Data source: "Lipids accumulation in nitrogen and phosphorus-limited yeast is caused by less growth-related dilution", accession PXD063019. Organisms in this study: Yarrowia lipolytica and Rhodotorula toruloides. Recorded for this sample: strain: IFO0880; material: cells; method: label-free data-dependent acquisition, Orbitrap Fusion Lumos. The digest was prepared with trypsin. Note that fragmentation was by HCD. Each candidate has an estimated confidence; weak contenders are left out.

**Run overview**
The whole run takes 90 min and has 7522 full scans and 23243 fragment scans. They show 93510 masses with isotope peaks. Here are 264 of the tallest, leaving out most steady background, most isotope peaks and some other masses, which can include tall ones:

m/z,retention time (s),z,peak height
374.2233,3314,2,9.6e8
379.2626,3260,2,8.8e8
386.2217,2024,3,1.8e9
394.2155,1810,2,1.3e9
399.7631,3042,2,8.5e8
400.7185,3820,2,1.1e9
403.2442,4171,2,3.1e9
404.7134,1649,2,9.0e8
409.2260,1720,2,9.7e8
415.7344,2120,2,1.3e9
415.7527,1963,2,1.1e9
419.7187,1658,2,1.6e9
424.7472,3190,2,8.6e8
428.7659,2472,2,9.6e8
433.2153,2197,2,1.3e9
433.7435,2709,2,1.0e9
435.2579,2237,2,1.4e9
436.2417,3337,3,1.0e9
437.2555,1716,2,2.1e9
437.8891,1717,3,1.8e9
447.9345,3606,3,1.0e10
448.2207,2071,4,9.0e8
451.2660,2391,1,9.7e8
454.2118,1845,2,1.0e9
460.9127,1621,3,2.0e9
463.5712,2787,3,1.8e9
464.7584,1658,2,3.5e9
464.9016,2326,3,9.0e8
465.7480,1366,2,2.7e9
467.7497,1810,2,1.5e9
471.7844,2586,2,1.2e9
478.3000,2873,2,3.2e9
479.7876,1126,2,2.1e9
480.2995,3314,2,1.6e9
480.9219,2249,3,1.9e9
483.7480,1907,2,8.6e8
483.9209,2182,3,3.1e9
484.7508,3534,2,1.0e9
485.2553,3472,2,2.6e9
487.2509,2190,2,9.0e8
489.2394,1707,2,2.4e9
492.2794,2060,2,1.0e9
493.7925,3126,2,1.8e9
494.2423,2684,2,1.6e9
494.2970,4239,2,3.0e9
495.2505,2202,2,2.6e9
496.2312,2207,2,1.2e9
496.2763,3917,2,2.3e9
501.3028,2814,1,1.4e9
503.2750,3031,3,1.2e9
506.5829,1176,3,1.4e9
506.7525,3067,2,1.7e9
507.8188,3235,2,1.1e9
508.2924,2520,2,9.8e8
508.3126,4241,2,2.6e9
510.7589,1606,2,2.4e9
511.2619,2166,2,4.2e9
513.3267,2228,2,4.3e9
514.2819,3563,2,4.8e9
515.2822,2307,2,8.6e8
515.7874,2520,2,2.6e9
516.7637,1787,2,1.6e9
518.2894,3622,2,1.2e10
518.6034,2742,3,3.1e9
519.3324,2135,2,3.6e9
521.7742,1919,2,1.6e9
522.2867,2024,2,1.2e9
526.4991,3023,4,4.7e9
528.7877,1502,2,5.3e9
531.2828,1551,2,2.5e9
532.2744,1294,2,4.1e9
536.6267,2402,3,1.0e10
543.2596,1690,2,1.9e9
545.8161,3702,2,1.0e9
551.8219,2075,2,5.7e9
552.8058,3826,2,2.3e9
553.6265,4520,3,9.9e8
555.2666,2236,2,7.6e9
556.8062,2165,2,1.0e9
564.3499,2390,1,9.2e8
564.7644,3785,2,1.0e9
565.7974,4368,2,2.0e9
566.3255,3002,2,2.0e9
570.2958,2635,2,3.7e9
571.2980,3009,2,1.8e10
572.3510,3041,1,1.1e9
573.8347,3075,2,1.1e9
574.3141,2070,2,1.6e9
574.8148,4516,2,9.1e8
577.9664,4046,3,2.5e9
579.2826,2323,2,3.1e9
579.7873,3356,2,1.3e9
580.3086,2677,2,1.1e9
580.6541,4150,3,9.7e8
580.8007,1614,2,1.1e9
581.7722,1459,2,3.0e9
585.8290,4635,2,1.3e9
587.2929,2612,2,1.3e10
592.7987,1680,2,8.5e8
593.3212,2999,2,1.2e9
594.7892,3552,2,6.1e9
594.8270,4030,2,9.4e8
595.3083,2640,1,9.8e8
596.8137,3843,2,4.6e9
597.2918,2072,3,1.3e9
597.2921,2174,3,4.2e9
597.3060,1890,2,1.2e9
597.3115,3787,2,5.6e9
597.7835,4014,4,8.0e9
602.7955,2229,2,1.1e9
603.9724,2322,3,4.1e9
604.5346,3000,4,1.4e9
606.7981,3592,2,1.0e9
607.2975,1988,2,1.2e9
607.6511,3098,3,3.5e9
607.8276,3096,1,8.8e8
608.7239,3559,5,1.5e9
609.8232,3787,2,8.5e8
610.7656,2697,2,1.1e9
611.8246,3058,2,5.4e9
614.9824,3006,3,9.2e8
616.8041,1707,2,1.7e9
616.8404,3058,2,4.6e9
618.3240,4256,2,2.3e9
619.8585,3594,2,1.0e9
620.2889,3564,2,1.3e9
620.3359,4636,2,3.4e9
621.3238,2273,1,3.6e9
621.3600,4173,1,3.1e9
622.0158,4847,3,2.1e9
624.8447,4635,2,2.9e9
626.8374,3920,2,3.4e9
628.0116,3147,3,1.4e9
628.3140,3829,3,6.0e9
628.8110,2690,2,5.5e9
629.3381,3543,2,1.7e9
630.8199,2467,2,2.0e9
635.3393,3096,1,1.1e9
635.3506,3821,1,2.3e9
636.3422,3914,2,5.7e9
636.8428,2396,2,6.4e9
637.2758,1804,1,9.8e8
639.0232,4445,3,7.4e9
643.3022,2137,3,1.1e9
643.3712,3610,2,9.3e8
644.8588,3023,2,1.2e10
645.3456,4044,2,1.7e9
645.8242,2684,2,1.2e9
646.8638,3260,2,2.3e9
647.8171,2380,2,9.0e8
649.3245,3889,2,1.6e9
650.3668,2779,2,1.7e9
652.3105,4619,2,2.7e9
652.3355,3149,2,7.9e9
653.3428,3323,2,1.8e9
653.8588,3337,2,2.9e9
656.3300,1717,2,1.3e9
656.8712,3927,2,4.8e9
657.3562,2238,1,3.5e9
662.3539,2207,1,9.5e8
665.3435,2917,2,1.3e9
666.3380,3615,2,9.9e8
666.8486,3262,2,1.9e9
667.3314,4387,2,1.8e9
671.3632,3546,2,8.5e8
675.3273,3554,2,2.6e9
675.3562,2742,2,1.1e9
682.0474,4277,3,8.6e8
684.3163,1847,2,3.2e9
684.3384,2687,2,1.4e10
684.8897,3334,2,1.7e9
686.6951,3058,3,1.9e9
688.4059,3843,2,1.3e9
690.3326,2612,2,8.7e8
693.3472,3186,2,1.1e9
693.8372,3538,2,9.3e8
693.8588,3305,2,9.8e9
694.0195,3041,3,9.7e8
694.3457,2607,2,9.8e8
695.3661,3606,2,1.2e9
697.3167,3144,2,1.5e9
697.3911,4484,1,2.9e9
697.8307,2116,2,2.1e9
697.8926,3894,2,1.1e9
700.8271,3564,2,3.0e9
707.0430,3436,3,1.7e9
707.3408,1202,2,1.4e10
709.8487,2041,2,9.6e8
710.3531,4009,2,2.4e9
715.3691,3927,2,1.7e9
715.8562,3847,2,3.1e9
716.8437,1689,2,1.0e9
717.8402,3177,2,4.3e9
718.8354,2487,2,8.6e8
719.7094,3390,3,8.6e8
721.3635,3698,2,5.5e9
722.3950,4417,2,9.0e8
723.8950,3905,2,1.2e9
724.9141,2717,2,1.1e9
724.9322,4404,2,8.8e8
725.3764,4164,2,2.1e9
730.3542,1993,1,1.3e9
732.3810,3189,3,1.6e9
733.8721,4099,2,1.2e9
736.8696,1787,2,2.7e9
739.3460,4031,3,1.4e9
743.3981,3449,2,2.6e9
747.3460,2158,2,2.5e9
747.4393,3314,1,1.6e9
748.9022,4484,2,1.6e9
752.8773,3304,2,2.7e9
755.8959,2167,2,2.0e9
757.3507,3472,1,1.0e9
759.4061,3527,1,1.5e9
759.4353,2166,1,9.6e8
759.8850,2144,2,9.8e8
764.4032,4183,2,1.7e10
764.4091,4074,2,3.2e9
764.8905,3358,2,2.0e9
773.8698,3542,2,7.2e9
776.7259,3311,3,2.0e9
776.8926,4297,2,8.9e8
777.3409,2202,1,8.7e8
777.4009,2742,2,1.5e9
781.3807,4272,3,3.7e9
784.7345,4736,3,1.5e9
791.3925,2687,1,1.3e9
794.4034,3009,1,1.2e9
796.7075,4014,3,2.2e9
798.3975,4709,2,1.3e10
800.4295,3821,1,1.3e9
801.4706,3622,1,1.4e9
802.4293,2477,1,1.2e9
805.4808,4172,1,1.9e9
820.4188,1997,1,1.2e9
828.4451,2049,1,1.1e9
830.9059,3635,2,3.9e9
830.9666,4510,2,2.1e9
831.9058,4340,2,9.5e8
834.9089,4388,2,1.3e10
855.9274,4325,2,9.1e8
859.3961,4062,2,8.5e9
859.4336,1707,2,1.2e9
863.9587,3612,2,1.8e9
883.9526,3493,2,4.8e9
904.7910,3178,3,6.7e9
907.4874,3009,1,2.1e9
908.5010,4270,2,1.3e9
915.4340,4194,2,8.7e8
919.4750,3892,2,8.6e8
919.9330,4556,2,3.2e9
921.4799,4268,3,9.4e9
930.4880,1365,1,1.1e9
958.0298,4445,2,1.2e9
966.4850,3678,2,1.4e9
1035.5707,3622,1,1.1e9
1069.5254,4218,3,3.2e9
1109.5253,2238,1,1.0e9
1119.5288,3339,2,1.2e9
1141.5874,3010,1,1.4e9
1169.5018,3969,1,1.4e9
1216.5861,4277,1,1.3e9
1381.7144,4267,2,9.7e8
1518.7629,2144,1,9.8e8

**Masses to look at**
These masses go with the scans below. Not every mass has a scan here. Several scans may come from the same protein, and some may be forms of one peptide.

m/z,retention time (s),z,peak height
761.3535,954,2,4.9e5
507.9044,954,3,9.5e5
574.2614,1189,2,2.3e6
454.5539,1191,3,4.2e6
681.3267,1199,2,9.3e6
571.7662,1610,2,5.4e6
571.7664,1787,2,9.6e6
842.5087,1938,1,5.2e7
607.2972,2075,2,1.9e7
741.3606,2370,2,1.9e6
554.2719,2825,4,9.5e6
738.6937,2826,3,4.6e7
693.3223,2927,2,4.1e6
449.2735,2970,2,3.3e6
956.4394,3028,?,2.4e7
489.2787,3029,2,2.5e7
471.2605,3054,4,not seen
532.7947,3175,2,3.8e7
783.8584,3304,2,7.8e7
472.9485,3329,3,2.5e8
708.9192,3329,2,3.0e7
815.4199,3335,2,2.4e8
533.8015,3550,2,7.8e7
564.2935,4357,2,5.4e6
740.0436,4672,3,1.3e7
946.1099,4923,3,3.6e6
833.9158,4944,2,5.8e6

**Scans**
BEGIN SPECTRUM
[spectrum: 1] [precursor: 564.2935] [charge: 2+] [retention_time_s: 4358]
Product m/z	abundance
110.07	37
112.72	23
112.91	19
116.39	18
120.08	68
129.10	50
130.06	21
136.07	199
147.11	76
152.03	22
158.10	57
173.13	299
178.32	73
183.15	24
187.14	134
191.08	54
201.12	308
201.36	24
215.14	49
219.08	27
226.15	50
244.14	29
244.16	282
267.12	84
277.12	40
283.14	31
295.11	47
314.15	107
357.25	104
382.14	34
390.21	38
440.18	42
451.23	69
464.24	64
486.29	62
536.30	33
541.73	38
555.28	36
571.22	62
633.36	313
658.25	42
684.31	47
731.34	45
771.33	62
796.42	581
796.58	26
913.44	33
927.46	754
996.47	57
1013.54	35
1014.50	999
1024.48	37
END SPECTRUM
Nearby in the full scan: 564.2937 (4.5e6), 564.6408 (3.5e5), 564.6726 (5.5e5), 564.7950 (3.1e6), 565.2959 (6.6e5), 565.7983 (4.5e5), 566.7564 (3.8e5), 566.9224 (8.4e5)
What each peak is: 147.11 y1, 244.16 y2, 357.25 y3, 486.29 y4, 633.36 y5, 796.42 y6, 927.46 y7, 464.24 y7^2, 1014.50 y8, 201.12 b2, 771.33 b6, 129.10 y1-H2O, 226.15 y2-H2O, 390.21 y6-NH3^2, 996.47 y8-H2O, 314.15 b3-H2O, 173.13 a2, 555.28 precursor-H2O^2, 191.08 int. SM-CO, 219.08 int. SM, 267.12 int. MY-CO, 277.12 int. FE, 295.11 int. MY, 382.14 int. SMY, 440.18 int. YFE, 571.22 int. MYFE, 120.08 imm(F), 136.07 imm(Y)
Proposed sequence: ISMYFELPK, 99%
Protein: Elongation factor 2 (AAT19DRAFT_14093, A0A2T0AAN7)

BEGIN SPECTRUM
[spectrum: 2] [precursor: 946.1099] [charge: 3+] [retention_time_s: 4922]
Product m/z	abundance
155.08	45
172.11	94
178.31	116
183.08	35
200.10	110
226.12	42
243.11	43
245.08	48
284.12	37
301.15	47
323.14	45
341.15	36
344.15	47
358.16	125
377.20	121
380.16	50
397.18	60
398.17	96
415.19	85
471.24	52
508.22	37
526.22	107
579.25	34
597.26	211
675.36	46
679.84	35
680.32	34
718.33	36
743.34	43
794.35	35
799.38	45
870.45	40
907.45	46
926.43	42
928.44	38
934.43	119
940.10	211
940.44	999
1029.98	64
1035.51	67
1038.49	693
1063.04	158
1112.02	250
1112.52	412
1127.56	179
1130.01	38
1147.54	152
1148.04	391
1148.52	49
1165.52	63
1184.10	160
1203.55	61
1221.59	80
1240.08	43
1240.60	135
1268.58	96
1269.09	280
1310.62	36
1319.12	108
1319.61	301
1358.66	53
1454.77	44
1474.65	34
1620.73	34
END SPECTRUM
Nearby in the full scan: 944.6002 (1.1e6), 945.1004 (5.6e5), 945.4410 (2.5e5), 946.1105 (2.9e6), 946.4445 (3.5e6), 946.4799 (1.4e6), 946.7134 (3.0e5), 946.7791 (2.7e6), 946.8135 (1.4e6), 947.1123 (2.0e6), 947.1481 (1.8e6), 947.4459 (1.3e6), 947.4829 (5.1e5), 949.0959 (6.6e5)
What each peak is: 377.20 y3, 675.36 y7, 907.45 y9, 1035.51 y10, 1221.59 y11, 1358.66 y12, 1620.73 y14, 1038.49 y18^2, 1112.02 y19^2, 1147.54 y20^2, 1240.08 y22^2, 1268.58 y23^2, 1319.12 y24^2, 200.10 b2, 301.15 b3, 415.19 b5, 1029.98 y18-NH3^2, 1310.62 y24-NH3^2, 183.08 b2-NH3, 284.12 b3-NH3, 341.15 b4-NH3, 397.18 b5-H2O, 398.17 b5-NH3, 526.22 b6-NH3, 597.26 b7-NH3, 743.34 b8-H2O, 799.38 b15-H2O^2, 1165.52 b22-NH3^2, 172.11 a2, 940.10 precursor-H2O^3, 940.44 precursor-NH3^3, 226.12 int. PQ, 243.11 int. GGQ, 344.15 int. TGGQ, 1112.52 y19^2 M+1, 1148.04 y20^2 M+1, 1269.09 y23^2 M+1, 1319.61 y24^2 M+1
Proposed sequence: QATGGQAFPQMVFDHWQTMGGAITEK, 99%
Protein: Elongation factor 2 (AAT19DRAFT_14093, A0A2T0AAN7)

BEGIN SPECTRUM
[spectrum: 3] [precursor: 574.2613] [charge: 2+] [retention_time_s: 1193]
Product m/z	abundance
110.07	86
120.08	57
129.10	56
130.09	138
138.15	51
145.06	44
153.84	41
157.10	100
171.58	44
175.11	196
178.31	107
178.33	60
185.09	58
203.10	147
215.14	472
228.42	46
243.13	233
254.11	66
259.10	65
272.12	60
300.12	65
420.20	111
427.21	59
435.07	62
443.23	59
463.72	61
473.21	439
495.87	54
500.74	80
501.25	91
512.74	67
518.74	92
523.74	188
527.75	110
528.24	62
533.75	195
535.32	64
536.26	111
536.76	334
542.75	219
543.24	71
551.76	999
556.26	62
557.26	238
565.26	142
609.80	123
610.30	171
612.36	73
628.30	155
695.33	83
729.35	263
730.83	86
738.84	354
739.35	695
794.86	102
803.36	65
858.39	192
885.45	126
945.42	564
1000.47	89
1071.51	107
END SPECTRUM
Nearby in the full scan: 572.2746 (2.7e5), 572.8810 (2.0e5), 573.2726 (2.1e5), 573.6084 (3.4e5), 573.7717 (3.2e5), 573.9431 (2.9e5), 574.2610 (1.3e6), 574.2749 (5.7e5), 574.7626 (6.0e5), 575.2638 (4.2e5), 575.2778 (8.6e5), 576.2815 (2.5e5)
What each peak is: 420.20 y3, 557.26 y4, 628.30 y5, 729.35 y6, 858.39 y7, 945.42 y8, 473.21 y8^2, 523.74 y9^2, 203.10 b2, 185.09 b2-H2O, 272.12 b3-H2O, 175.11 a2, 565.26 precursor-H2O^2, 110.07 imm(H)
Proposed sequence: TTSETAHNMR, 99%
Protein: Elongation factor 2 (AAT19DRAFT_14093, A0A2T0AAN7)

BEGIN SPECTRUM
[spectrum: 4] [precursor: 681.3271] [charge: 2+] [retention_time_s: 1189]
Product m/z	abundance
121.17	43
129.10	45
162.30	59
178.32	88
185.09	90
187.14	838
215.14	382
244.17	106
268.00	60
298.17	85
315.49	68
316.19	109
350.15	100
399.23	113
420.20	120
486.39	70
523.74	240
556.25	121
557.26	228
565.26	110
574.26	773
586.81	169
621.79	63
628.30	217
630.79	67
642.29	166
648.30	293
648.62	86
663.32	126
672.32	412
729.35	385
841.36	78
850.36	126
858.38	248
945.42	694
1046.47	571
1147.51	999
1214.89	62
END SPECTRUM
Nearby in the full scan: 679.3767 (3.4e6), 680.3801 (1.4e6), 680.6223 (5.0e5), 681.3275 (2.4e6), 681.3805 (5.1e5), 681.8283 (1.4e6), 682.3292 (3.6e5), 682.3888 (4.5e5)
Against scan 3, this peptide measures about 214.13 Da heavier. Shared peaks include scan 3's y3, y4, y5, y6, y7, y8 and y9^2.
What each peak is: 420.20 y3, 557.26 y4, 628.30 y5, 729.35 y6, 858.38 y7, 945.42 y8, 1046.47 y9, 523.74 y9^2, 1147.51 y10, 574.26 y10^2, 215.14 b2, 316.19 b3, 841.36 y7-NH3, 565.26 y10-H2O^2, 621.79 y11-H2O^2, 298.17 b3-H2O, 399.23 b4-H2O, 187.14 a2, 672.32 precursor-H2O^2
Proposed sequence: TLTTSETAHNMR, 99%
Protein: Elongation factor 2 (AAT19DRAFT_14093, A0A2T0AAN7)

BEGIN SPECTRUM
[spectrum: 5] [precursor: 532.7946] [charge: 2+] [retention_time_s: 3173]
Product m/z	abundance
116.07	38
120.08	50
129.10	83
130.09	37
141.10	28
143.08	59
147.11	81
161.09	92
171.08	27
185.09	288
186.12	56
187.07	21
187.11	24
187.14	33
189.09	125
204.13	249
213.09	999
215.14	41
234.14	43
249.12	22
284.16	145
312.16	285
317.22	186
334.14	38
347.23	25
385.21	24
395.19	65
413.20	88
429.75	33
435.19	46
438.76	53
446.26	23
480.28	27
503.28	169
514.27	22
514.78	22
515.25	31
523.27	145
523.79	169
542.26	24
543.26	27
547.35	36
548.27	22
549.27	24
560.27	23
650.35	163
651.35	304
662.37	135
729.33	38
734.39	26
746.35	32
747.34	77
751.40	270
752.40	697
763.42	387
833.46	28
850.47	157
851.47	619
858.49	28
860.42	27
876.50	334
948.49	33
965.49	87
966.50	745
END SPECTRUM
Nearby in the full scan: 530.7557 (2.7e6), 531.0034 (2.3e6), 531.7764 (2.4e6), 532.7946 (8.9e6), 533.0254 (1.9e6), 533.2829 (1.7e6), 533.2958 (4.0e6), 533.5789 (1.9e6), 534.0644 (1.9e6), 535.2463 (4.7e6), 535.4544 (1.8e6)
What each peak is: 147.11 y1, 234.14 y2, 347.23 y3, 547.35 y5, 662.37 y6, 763.42 y7, 876.50 y8, 438.76 y8^2, 189.09 b2, 129.10 y1-H2O, 130.09 y1-NH3, 858.49 y8-H2O, 429.75 y8-H2O^2, 480.28 y9-H2O^2, 171.08 b2-H2O, 284.16 b3-H2O, 385.21 b4-H2O, 161.09 a2, 523.79 precursor-H2O^2
Proposed sequence: STLTDSLLSK, 99%
Protein: Elongation factor 2 (AAT19DRAFT_14093, A0A2T0AAN7)

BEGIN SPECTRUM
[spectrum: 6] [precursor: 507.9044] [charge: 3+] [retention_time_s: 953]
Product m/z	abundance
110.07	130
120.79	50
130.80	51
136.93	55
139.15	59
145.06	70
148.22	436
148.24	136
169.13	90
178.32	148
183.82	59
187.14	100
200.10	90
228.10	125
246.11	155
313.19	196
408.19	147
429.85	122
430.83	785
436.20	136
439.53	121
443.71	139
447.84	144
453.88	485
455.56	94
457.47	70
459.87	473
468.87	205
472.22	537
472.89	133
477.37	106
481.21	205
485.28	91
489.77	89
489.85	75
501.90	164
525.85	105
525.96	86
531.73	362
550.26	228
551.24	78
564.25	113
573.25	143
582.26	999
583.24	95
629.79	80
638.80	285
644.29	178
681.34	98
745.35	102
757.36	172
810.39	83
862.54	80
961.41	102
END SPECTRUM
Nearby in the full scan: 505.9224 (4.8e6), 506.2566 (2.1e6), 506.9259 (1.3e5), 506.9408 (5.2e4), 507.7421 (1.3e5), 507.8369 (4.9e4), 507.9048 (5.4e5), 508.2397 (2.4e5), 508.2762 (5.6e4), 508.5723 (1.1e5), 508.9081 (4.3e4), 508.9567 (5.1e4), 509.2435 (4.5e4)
What each peak is: 436.20 y3, 573.25 y4, 644.29 y5, 961.41 y8, 481.21 y8^2, 531.73 y9^2, 582.26 y10^2, 638.80 y11^2, 145.06 b2, 246.11 b3, 681.34 y6-CH4SO, 810.39 y7-CH4SO, 550.26 y10-CH4SO^2, 629.79 y11-H2O^2, 228.10 b3-H2O, 501.90 precursor-H2O^3, 110.07 imm(H)
Proposed sequence: SGTLTTSETAHNM[Oxidation]R, 99%
Protein: Elongation factor 2 (AAT19DRAFT_14093, A0A2T0AAN7)

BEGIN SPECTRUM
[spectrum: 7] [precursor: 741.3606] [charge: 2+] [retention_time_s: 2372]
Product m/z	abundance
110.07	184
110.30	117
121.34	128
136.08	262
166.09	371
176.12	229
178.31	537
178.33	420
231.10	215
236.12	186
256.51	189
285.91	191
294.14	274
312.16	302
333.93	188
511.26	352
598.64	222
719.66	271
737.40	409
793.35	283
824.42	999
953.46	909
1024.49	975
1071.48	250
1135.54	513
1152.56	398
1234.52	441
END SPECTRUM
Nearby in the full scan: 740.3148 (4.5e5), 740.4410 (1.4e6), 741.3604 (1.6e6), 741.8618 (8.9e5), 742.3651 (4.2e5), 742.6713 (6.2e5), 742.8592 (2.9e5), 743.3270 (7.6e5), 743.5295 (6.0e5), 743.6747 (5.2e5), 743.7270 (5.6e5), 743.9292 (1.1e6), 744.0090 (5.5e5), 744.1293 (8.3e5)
What each peak is: 737.40 y7, 824.42 y8, 953.46 y9, 1024.49 y10, 1152.56 y11, 231.10 b2, 1135.54 y11-NH3, 312.16 b3-H2O, 511.26 b5-H2O
Proposed sequence: ETVQAESSMTALSK, 90%
Protein: Elongation factor 2 (AAT19DRAFT_14093, A0A2T0AAN7)

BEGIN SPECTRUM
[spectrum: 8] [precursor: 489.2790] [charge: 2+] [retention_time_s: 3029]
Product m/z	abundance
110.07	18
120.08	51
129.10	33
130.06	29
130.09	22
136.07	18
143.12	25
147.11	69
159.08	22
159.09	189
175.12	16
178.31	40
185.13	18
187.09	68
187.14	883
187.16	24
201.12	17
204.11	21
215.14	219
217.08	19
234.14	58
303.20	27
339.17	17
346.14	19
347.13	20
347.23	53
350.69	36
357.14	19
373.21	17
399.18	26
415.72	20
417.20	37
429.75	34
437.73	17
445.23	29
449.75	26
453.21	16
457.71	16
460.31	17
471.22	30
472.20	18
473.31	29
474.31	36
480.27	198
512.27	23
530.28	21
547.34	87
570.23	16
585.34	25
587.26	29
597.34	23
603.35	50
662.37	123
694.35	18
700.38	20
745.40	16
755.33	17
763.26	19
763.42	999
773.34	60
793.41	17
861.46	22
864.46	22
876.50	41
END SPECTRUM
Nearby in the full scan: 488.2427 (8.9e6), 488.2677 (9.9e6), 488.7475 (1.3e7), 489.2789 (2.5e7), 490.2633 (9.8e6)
Against scan 5, the neutral mass is about 87.03 Da lighter. The peaks in common include that scan's y1, y2, y3, y5, y6, y7 and y8.
What each peak is: 147.11 y1, 234.14 y2, 347.23 y3, 460.31 y4, 547.34 y5, 662.37 y6, 763.42 y7, 876.50 y8, 215.14 b2, 129.10 y1-H2O, 130.09 y1-NH3, 745.40 y7-H2O, 373.21 y7-H2O^2, 429.75 y8-H2O^2, 187.14 a2, 480.27 precursor-H2O^2, 201.12 int. SL, 217.08 int. TD, 417.20 int. LTDS
Proposed sequence: TLTDSLLSK, 99%
Protein: Elongation factor 2 (AAT19DRAFT_14093, A0A2T0AAN7)

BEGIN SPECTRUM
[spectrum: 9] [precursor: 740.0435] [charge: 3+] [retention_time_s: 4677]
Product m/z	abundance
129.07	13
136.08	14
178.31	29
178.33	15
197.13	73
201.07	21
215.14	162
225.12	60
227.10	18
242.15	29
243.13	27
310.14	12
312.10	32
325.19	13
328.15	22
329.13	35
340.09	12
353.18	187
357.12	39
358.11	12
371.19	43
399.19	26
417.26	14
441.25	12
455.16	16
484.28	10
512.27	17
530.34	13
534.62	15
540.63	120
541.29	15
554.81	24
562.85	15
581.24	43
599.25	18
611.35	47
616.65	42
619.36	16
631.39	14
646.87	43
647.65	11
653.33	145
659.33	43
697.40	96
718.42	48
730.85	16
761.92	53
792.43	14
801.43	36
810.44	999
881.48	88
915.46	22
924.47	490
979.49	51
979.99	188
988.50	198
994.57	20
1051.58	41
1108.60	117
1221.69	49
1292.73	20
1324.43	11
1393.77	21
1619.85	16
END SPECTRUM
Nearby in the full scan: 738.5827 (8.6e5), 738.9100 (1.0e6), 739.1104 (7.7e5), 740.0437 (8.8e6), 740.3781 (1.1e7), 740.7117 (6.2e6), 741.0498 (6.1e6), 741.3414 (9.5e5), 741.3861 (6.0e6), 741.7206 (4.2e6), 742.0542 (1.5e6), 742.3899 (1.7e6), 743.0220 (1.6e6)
What each peak is: 417.26 y3, 530.34 y4, 631.39 y5, 718.42 y6, 881.48 y7, 441.25 y7^2, 994.57 y8, 1051.58 y9, 1108.60 y10, 554.81 y10^2, 1221.69 y11, 611.35 y11^2, 1292.73 y12, 646.87 y12^2, 1393.77 y13, 697.40 y13^2, 761.92 y14^2, 1619.85 y15, 810.44 y15^2, 924.47 y16^2, 616.65 y16^3, 988.50 y17^2, 659.33 y17^3, 243.13 b2, 371.19 b3, 599.25 b4, 801.43 y15-H2O^2, 915.46 y16-H2O^2, 979.49 y17-H2O^2, 979.99 y17-NH3^2, 225.12 b2-H2O, 353.18 b3-H2O, 581.24 b4-H2O, 215.14 a2, 227.10 int. PE, 242.15 int. IQ, 310.14 int. PET-H2O, 328.15 int. PET, 329.13 int. QC[Nethylmaleimide]-CO, 357.12 int. QC[Nethylmaleimide], 399.19 int. PETA, 512.27 int. PETAL, 136.08 imm(Y)
Proposed sequence: EIQC[Nethylmaleimide]PETALGGIYSTLNRK, 99%
Protein: Elongation factor 2 (AAT19DRAFT_14093, A0A2T0AAN7)

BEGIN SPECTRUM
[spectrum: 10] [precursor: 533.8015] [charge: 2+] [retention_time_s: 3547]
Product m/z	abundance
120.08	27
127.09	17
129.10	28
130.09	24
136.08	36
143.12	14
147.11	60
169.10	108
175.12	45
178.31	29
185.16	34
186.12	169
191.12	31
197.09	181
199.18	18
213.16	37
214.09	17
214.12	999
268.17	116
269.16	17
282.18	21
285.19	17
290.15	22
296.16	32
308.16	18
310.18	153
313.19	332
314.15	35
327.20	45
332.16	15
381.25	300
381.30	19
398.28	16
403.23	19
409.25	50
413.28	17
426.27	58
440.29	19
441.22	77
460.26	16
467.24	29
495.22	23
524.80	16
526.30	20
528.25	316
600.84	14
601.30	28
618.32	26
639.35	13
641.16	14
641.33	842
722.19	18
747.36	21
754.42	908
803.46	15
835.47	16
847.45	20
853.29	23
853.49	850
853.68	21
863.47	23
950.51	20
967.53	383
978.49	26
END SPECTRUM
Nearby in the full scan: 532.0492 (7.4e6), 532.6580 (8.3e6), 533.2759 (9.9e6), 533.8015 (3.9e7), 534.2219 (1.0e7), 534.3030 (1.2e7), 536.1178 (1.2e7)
What each peak is: 147.11 y1, 310.18 y2, 441.22 y3, 528.25 y4, 641.33 y5, 754.42 y6, 853.49 y7, 967.53 y8, 214.12 b2, 313.19 b3, 426.27 b4, 129.10 y1-H2O, 130.09 y1-NH3, 835.47 y7-H2O, 950.51 y8-NH3, 197.09 b2-NH3, 296.16 b3-NH3, 409.25 b4-NH3, 186.12 a2, 285.19 a3, 398.28 a4, 524.80 precursor-H2O^2, 185.16 int. VI-CO, 213.16 int. VI, 314.15 int. ISM-H2O, 327.20 int. NVI, 332.16 int. ISM, 413.28 int. VIIS, 440.29 int. NVII, 495.22 int. ISMY, 136.08 imm(Y)
Proposed sequence: VNVIISMYK, 99%
Protein: Elongation factor 2 (AAT19DRAFT_14093, A0A2T0AAN7)

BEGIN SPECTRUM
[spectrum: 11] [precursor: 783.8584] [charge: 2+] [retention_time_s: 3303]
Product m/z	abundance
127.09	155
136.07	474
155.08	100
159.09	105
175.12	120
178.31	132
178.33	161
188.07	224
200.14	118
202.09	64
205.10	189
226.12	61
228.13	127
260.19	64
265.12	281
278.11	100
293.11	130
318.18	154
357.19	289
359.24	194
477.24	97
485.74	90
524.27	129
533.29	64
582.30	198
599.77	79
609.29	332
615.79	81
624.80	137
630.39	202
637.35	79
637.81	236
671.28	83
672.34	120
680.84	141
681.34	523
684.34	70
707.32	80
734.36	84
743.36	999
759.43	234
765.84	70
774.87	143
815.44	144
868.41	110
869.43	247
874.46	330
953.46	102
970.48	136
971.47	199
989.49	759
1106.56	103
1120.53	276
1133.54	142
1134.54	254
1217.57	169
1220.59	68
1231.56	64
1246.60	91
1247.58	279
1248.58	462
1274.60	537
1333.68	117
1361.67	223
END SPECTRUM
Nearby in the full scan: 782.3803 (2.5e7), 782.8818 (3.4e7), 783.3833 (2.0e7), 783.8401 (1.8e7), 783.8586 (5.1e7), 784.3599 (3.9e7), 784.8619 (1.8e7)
What each peak is: 175.12 y1, 359.24 y3, 630.39 y6, 759.43 y7, 874.46 y8, 989.49 y9, 1120.53 y10, 1217.57 y11, 609.29 y11^2, 1274.60 y12, 637.81 y12^2, 293.11 b2, 971.47 y9-H2O, 265.12 a2, 136.07 imm(Y)
Proposed sequence: YEGPMDDESAIAIR, 99%
Protein: Elongation factor 2 (AAT19DRAFT_14093, A0A2T0AAN7)

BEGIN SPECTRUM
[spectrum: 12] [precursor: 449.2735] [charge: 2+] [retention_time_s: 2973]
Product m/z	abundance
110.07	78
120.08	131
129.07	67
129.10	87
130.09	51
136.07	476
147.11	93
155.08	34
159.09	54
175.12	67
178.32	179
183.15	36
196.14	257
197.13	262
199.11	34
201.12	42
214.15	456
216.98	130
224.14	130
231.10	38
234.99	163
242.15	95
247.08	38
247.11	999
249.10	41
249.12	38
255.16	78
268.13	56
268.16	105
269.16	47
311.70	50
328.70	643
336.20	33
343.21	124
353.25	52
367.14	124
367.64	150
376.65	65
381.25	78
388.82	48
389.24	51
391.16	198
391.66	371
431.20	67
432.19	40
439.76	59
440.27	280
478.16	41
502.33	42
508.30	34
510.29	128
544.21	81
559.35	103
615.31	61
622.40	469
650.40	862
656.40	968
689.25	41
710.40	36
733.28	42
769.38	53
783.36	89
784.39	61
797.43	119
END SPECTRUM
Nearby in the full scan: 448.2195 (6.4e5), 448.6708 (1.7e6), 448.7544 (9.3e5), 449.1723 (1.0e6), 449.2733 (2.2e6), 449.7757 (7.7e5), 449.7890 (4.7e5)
What each peak is: 147.11 y1, 389.24 y3, 502.33 y4, 559.35 y5, 656.40 y6, 328.70 y6^2, 242.15 b2, 622.40 b6, 129.10 y1-H2O, 130.09 y1-NH3, 224.14 b2-H2O, 214.15 a2, 440.27 precursor-H2O^2, 268.16 int. IPG, 381.25 int. IPGL, 510.29 int. PGLLE
Proposed sequence: QIPGLLEK, 98%
Protein: Elongation factor 2 (AAT19DRAFT_14093, A0A2T0AAN7)

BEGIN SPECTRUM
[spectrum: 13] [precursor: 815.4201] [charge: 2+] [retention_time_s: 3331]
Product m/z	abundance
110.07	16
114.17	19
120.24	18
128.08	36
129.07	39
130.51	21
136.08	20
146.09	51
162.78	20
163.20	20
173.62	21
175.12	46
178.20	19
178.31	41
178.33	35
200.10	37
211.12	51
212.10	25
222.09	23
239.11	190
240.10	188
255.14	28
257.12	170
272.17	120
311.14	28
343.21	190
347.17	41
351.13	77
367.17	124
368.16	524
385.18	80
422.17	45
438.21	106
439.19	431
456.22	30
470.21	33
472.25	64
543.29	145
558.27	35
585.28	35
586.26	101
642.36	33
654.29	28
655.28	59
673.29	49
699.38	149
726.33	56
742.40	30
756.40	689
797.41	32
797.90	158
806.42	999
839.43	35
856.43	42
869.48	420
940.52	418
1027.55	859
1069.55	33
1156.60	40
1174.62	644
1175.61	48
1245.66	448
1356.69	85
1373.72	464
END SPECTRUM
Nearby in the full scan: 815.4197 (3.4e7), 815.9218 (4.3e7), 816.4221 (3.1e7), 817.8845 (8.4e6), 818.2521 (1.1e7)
What each peak is: 175.12 y1, 272.17 y2, 343.21 y3, 472.25 y4, 543.29 y5, 642.36 y6, 699.38 y7, 756.40 y8, 869.48 y9, 940.52 y10, 1027.55 y11, 1174.62 y12, 1245.66 y13, 1373.72 y14, 257.12 b2, 385.18 b3, 456.22 b4, 255.14 y2-NH3, 1156.60 y12-H2O, 1356.69 y14-NH3, 239.11 b2-H2O, 240.10 b2-NH3, 367.17 b3-H2O, 368.16 b3-NH3, 438.21 b4-H2O, 439.19 b4-NH3, 585.28 b5-H2O, 586.26 b5-NH3, 673.29 b6-NH3, 856.43 b8-H2O, 806.42 precursor-H2O^2, 200.10 int. QA, 347.17 int. QAF
Proposed sequence: QQQAFSALGGVAEAPR, 99%
Protein: BY PROTMAP: gi|342319048|gb|EGU11000.1| putative DNA-binding protein cre-1 [Rhodotorula glutinis ATCC 204091] (FGENESH: predicted gene_14.38, A0A0K3CPK2)

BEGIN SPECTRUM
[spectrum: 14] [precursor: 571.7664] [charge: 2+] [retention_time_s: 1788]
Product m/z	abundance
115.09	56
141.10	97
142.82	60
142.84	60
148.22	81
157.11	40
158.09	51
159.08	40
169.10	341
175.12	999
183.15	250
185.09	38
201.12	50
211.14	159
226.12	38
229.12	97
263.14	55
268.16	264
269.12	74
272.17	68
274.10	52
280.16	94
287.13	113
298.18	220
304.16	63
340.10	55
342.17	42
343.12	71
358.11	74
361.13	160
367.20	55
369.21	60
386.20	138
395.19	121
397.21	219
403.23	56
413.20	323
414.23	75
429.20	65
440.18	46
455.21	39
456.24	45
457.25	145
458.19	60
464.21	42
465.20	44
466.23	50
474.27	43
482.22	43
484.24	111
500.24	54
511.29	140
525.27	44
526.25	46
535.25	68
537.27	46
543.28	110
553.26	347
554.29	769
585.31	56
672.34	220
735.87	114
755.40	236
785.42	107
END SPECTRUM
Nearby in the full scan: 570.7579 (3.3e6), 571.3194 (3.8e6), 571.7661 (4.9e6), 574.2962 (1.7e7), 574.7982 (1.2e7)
What each peak is: 175.12 y1, 272.17 y2, 457.25 y4, 585.31 y5, 672.34 y6, 785.42 y7, 358.11 b2, 157.11 y1-H2O, 158.09 y1-NH3, 340.10 b2-H2O, 386.20 int. ISQG
Proposed sequence: EC[Nethylmaleimide]ISQGQPR, 99%
Protein: serine C-palmitoyltransferase (FGENESH: predicted gene_10.103, A0A0K3CLU2)

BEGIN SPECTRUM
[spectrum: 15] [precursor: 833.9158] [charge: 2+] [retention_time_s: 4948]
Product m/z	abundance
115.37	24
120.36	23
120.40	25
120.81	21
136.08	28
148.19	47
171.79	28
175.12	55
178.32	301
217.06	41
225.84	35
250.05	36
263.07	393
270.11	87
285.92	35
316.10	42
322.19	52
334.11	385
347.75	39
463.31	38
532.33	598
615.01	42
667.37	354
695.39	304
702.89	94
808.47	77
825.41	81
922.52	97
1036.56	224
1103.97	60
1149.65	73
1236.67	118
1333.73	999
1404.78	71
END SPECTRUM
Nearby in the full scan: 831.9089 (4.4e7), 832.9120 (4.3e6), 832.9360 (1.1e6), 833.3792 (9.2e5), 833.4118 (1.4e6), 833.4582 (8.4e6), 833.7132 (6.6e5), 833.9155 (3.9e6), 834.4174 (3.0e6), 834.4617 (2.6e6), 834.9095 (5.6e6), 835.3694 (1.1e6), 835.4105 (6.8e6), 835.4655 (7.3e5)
What each peak is: 175.12 y1, 322.19 y2, 532.33 y4, 695.39 y5, 808.47 y6, 922.52 y7, 1036.56 y8, 1149.65 y9, 1236.67 y10, 1333.73 y11, 667.37 y11^2, 1404.78 y12, 702.89 y12^2, 263.07 b2, 334.11 b3, 270.11 b3-CH4SO, 316.10 b3-H2O, 825.41 precursor-NH3^2, 136.08 imm(Y)
Proposed sequence: M[Oxidation]DAPSLNNLYPIFR, 99%
Protein: Uncharacterized protein (FGENESH: predicted gene_10.91, A0A0K3CKD2)

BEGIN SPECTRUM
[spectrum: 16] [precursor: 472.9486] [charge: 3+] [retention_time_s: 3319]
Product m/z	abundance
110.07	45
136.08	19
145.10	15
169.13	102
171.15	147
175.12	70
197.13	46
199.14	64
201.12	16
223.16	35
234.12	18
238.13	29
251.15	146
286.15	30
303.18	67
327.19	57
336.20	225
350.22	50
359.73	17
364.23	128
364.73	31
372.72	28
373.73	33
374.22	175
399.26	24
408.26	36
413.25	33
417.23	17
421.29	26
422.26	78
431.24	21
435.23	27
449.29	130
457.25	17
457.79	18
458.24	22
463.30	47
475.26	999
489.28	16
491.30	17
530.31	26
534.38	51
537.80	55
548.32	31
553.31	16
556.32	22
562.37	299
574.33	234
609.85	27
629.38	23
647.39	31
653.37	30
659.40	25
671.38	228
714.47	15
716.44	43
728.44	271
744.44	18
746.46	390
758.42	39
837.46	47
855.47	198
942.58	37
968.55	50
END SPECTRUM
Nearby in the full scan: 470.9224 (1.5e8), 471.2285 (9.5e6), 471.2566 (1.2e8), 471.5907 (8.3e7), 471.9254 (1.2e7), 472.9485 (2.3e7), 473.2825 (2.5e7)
What each peak is: 175.12 y1, 303.18 y2, 374.22 y3, 475.26 y4, 238.13 y4^2, 574.33 y5, 671.38 y6, 336.20 y6^2, 758.42 y7, 855.47 y8, 968.55 y9, 553.31 y10^2, 609.85 y11^2, 199.14 b2, 449.29 b4, 562.37 b5, 746.46 b7, 373.73 b7^2, 422.26 b8^2, 942.58 b9, 286.15 y2-NH3, 457.25 y4-H2O, 458.24 y4-NH3, 556.32 y5-H2O, 653.37 y6-H2O, 327.19 y6-H2O^2, 837.46 y8-H2O, 728.44 b7-H2O, 364.73 b7-H2O^2, 413.25 b8-H2O^2, 171.15 a2, 421.29 a4, 534.38 a5, 169.13 int. PV-CO, 197.13 int. PV, 201.12 int. VT, 223.16 int. IH-CO, 251.15 int. IH, 350.22 int. VIH, 364.23 int. IHL, 435.23 int. HLPS, 463.30 int. VIHL, 110.07 imm(H)
Proposed sequence: VVIHLPSPVTAQR, 99%
Protein: Elongation factor 2 (AAT19DRAFT_14093, A0A2T0AAN7)

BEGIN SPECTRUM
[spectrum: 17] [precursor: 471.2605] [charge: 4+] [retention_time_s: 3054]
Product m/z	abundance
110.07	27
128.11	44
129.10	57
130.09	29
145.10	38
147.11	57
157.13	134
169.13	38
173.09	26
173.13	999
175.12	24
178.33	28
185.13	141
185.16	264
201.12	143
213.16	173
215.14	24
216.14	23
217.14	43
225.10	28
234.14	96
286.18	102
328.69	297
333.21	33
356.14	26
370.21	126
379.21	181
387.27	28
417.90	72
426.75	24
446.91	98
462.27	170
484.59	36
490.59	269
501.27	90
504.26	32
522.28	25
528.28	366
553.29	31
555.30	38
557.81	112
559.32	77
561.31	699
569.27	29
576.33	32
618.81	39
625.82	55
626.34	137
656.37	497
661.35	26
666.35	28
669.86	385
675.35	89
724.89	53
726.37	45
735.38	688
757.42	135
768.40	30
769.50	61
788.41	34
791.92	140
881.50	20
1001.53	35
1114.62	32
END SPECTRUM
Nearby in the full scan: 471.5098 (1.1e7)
What each peak is: none
Proposed sequence: no peptide assigned

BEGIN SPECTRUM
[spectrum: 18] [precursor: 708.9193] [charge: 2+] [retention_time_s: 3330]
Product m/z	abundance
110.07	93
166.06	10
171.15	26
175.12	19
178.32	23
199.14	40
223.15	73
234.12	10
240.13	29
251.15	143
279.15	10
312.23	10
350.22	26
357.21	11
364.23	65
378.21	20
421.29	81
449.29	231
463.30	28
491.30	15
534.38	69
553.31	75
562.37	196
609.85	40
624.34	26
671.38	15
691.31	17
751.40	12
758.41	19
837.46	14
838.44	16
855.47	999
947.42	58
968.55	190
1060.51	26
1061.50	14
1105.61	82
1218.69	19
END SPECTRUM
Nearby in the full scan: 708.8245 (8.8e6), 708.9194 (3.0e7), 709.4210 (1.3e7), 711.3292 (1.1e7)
The same neutral mass as scan 16, at another charge and at about the same time. The peaks in common include that scan's b5, y1, y6, y7, y8, y9, y10^2 and y11^2.
What each peak is: 175.12 y1, 671.38 y6, 758.41 y7, 855.47 y8, 968.55 y9, 1105.61 y10, 553.31 y10^2, 1218.69 y11, 609.85 y11^2, 199.14 b2, 312.23 b3, 449.29 b4, 562.37 b5, 837.46 y8-H2O, 838.44 y8-NH3, 171.15 a2, 421.29 a4, 534.38 a5, 223.15 int. IH-CO, 251.15 int. IH, 350.22 int. VIH, 364.23 int. IHL, 463.30 int. VIHL, 110.07 imm(H)
Proposed sequence: VVIHLPSPVTAQR, 99%
Protein: Elongation factor 2 (AAT19DRAFT_14093, A0A2T0AAN7)

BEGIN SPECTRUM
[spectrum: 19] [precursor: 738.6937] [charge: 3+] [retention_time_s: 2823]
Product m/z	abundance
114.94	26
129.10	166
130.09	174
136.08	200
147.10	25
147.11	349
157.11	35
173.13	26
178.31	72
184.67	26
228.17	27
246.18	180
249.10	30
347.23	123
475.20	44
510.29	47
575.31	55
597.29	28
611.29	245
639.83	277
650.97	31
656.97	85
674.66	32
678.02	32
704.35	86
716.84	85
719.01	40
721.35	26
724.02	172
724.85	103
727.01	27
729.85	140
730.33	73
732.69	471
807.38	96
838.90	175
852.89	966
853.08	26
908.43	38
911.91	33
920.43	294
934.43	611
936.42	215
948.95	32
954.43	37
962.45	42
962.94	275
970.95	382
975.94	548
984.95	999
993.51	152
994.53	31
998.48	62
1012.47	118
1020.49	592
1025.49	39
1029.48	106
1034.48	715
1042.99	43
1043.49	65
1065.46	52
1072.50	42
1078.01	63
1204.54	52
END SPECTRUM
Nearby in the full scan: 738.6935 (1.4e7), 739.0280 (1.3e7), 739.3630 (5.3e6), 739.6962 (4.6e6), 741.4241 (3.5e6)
What each peak is: 147.11 y1, 246.18 y2, 347.23 y3, 510.29 y4, 993.51 y9, 575.31 y10^2, 639.83 y11^2, 704.35 y12^2, 1029.48 y18^2, 807.38 b7, 936.42 b8, 1065.46 b9, 611.29 b10^2, 852.89 b15^2, 934.43 b16^2, 984.95 b17^2, 1034.48 b18^2, 129.10 y1-H2O, 130.09 y1-NH3, 228.17 y2-H2O, 1020.49 y18-H2O^2, 1204.54 b10-NH3, 729.85 b13-H2O^2, 730.33 b13-NH3^2, 975.94 b17-H2O^2, 1025.49 b18-H2O^2, 908.43 a8, 732.69 precursor-H2O^3, 136.08 imm(Y)
Proposed sequence: RGMVFSEEQ[Deamidated]RPGTPMYTVK, 99%
Protein: Elongation factor 2 (AAT19DRAFT_14093, A0A2T0AAN7)

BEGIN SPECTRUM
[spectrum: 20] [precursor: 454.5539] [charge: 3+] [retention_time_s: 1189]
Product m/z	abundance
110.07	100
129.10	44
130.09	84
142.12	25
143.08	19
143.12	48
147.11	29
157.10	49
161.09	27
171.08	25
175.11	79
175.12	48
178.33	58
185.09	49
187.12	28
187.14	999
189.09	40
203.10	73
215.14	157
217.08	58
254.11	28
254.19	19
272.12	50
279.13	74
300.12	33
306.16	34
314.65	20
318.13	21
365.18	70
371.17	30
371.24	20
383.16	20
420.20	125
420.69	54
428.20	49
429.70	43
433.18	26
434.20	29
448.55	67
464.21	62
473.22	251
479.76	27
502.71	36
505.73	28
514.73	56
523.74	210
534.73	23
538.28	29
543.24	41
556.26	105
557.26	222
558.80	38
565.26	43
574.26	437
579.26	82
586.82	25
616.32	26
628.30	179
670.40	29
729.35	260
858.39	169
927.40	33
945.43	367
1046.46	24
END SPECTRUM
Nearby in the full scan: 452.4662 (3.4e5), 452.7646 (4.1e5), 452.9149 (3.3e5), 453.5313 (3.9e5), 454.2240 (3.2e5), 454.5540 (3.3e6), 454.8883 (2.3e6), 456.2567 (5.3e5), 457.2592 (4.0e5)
The same neutral mass as scan 4, in a different charge state and at about the same time. Shared peaks include that scan's y3, y4, y5, y6, y7, y8, y9^2 and y10^2.
What each peak is: 175.12 y1, 306.16 y2, 420.20 y3, 557.26 y4, 279.13 y4^2, 628.30 y5, 314.65 y5^2, 729.35 y6, 365.18 y6^2, 858.39 y7, 429.70 y7^2, 945.43 y8, 473.22 y8^2, 523.74 y9^2, 574.26 y10^2, 215.14 b2, 420.69 y7-H2O^2, 464.21 y8-H2O^2, 514.73 y9-H2O^2, 565.26 y10-H2O^2, 187.14 a2, 448.55 precursor-H2O^3, 161.09 int. TS-CO, 171.08 int. TS-H2O, 175.11 int. TT-CO, 185.09 int. TT-H2O, 189.09 int. TS, 203.10 int. TT, 217.08 int. SE, 300.12 int. TSE-H2O, 318.13 int. TSE, 110.07 imm(H)
Proposed sequence: TLTTSETAHNMR, 99%
Protein: Elongation factor 2 (AAT19DRAFT_14093, A0A2T0AAN7)

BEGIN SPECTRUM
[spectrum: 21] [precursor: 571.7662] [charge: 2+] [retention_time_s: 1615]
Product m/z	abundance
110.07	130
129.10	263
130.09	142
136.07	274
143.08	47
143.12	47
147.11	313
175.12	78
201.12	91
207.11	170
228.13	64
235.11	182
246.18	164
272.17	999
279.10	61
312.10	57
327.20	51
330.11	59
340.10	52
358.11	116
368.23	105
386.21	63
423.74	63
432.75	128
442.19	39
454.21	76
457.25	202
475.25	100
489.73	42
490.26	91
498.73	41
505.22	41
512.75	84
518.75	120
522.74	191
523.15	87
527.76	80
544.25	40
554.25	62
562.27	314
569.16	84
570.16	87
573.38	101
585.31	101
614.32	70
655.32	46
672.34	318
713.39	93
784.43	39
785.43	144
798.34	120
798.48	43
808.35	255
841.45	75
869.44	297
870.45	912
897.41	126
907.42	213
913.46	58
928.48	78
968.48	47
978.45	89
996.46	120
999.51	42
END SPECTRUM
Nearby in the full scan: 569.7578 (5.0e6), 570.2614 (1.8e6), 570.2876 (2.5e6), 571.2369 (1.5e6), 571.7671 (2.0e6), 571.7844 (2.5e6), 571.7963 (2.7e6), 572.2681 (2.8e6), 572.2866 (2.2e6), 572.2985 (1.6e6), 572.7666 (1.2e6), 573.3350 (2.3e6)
Same precursor as scan 14, but 3 min earlier. Recurring here: scan 14's b2, y1, y2, y4, y5, y6 and y7.
What each peak is: 175.12 y1, 272.17 y2, 457.25 y4, 585.31 y5, 672.34 y6, 785.43 y7, 358.11 b2, 655.32 y6-NH3, 996.46 y8-NH3, 498.73 y8-NH3^2, 340.10 b2-H2O, 330.11 a2
Proposed sequence: EC[Nethylmaleimide]ISQGQPR, 99%
Protein: serine C-palmitoyltransferase (FGENESH: predicted gene_10.103, A0A0K3CLU2)

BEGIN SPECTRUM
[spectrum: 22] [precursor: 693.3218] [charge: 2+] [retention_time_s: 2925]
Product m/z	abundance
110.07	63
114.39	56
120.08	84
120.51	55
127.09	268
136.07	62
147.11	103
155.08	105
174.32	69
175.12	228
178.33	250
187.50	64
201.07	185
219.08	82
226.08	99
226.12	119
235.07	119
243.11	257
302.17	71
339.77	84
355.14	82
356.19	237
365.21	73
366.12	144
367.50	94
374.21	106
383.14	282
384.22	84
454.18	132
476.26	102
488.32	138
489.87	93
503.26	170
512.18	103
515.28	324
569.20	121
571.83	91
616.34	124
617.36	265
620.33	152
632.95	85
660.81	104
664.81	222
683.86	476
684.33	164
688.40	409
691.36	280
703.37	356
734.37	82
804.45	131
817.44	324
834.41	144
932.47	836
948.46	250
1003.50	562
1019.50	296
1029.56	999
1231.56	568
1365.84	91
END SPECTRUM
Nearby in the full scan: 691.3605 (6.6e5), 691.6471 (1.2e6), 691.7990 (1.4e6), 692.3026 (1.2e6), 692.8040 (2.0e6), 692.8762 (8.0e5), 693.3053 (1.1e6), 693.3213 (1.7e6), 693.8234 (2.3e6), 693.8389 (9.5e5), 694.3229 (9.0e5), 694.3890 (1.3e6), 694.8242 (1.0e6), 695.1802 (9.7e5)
What each peak is: 175.12 y1, 488.32 y4, 617.36 y5, 688.40 y6, 817.44 y7, 932.47 y8, 1003.50 y9, 1231.56 y10, 664.81 y11^2, 155.08 b2, 383.14 b3, 454.18 b4, 127.09 a2, 355.14 a3, 512.18 int. PC[Nethylmaleimide]AD
Proposed sequence: GPC[Nethylmaleimide]ADEAETIVR, 99%
Protein: serine C-palmitoyltransferase (FGENESH: predicted gene_10.103, A0A0K3CLU2)

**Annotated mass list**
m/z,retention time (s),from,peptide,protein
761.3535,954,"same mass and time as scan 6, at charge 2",SGTLTTSETAHNM[Oxidation]R,Elongation factor 2 (A0A2T0AAN7)
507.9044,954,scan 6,SGTLTTSETAHNM[Oxidation]R,Elongation factor 2 (A0A2T0AAN7)
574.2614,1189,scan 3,TTSETAHNMR,Elongation factor 2 (A0A2T0AAN7)
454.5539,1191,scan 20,TLTTSETAHNMR,Elongation factor 2 (A0A2T0AAN7)
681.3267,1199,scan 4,TLTTSETAHNMR,Elongation factor 2 (A0A2T0AAN7)
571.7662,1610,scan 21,EC[Nethylmaleimide]ISQGQPR,serine C-palmitoyltransferase (A0A0K3CLU2)
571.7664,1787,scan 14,EC[Nethylmaleimide]ISQGQPR,serine C-palmitoyltransferase (A0A0K3CLU2)
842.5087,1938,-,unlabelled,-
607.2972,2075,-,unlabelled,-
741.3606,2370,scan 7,ETVQAESSMTALSK,Elongation factor 2 (A0A2T0AAN7)
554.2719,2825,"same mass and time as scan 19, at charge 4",RGMVFSEEQ[Deamidated]RPGTPMYTVK,Elongation factor 2 (A0A2T0AAN7)
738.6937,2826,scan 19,RGMVFSEEQ[Deamidated]RPGTPMYTVK,Elongation factor 2 (A0A2T0AAN7)
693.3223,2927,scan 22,GPC[Nethylmaleimide]ADEAETIVR,serine C-palmitoyltransferase (A0A0K3CLU2)
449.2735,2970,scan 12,QIPGLLEK,Elongation factor 2 (A0A2T0AAN7)
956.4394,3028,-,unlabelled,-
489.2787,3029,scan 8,TLTDSLLSK,Elongation factor 2 (A0A2T0AAN7)
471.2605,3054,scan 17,unlabelled,-
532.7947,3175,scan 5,STLTDSLLSK,Elongation factor 2 (A0A2T0AAN7)
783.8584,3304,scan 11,YEGPMDDESAIAIR,Elongation factor 2 (A0A2T0AAN7)
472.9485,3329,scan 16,VVIHLPSPVTAQR,Elongation factor 2 (A0A2T0AAN7)
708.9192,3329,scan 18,VVIHLPSPVTAQR,Elongation factor 2 (A0A2T0AAN7)
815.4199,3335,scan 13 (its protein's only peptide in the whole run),QQQAFSALGGVAEAPR,BY PROTMAP: gi|342319048|gb|EGU11000.1| putative DNA-binding protein cre-1 [Rhodotorula glutinis ATCC 204091] (A0A0K3CPK2) (rests on one peptide)
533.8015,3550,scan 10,VNVIISMYK,Elongation factor 2 (A0A2T0AAN7)
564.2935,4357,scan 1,ISMYFELPK,Elongation factor 2 (A0A2T0AAN7)
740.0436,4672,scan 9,EIQC[Nethylmaleimide]PETALGGIYSTLNRK,Elongation factor 2 (A0A2T0AAN7)
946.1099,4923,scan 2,QATGGQAFPQMVFDHWQTMGGAITEK,Elongation factor 2 (A0A2T0AAN7)
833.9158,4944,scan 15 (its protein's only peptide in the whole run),M[Oxidation]DAPSLNNLYPIFR,Uncharacterized protein (A0A0K3CKD2) (rests on one peptide)

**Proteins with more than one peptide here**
- Scans 1, 2, 3, 4, 5, 6, 7, 8, 9, 10, 11, 12, 16, 18, 19 and 20: 14 peptides of Elongation factor 2 (AAT19DRAFT_14093, A0A2T0AAN7). These scans cover residues 77-86, 119-127, 229-237, 339-346, 382-394, 401-414, 510-523, 609-622, 776-813 and 830-855 of its 886 residues.
- Scans 14, 21 and 22: 2 peptides of serine C-palmitoyltransferase (FGENESH: predicted gene_10.103, A0A0K3CLU2). These scans cover residues 356-367 and 464-472 of its 747 residues.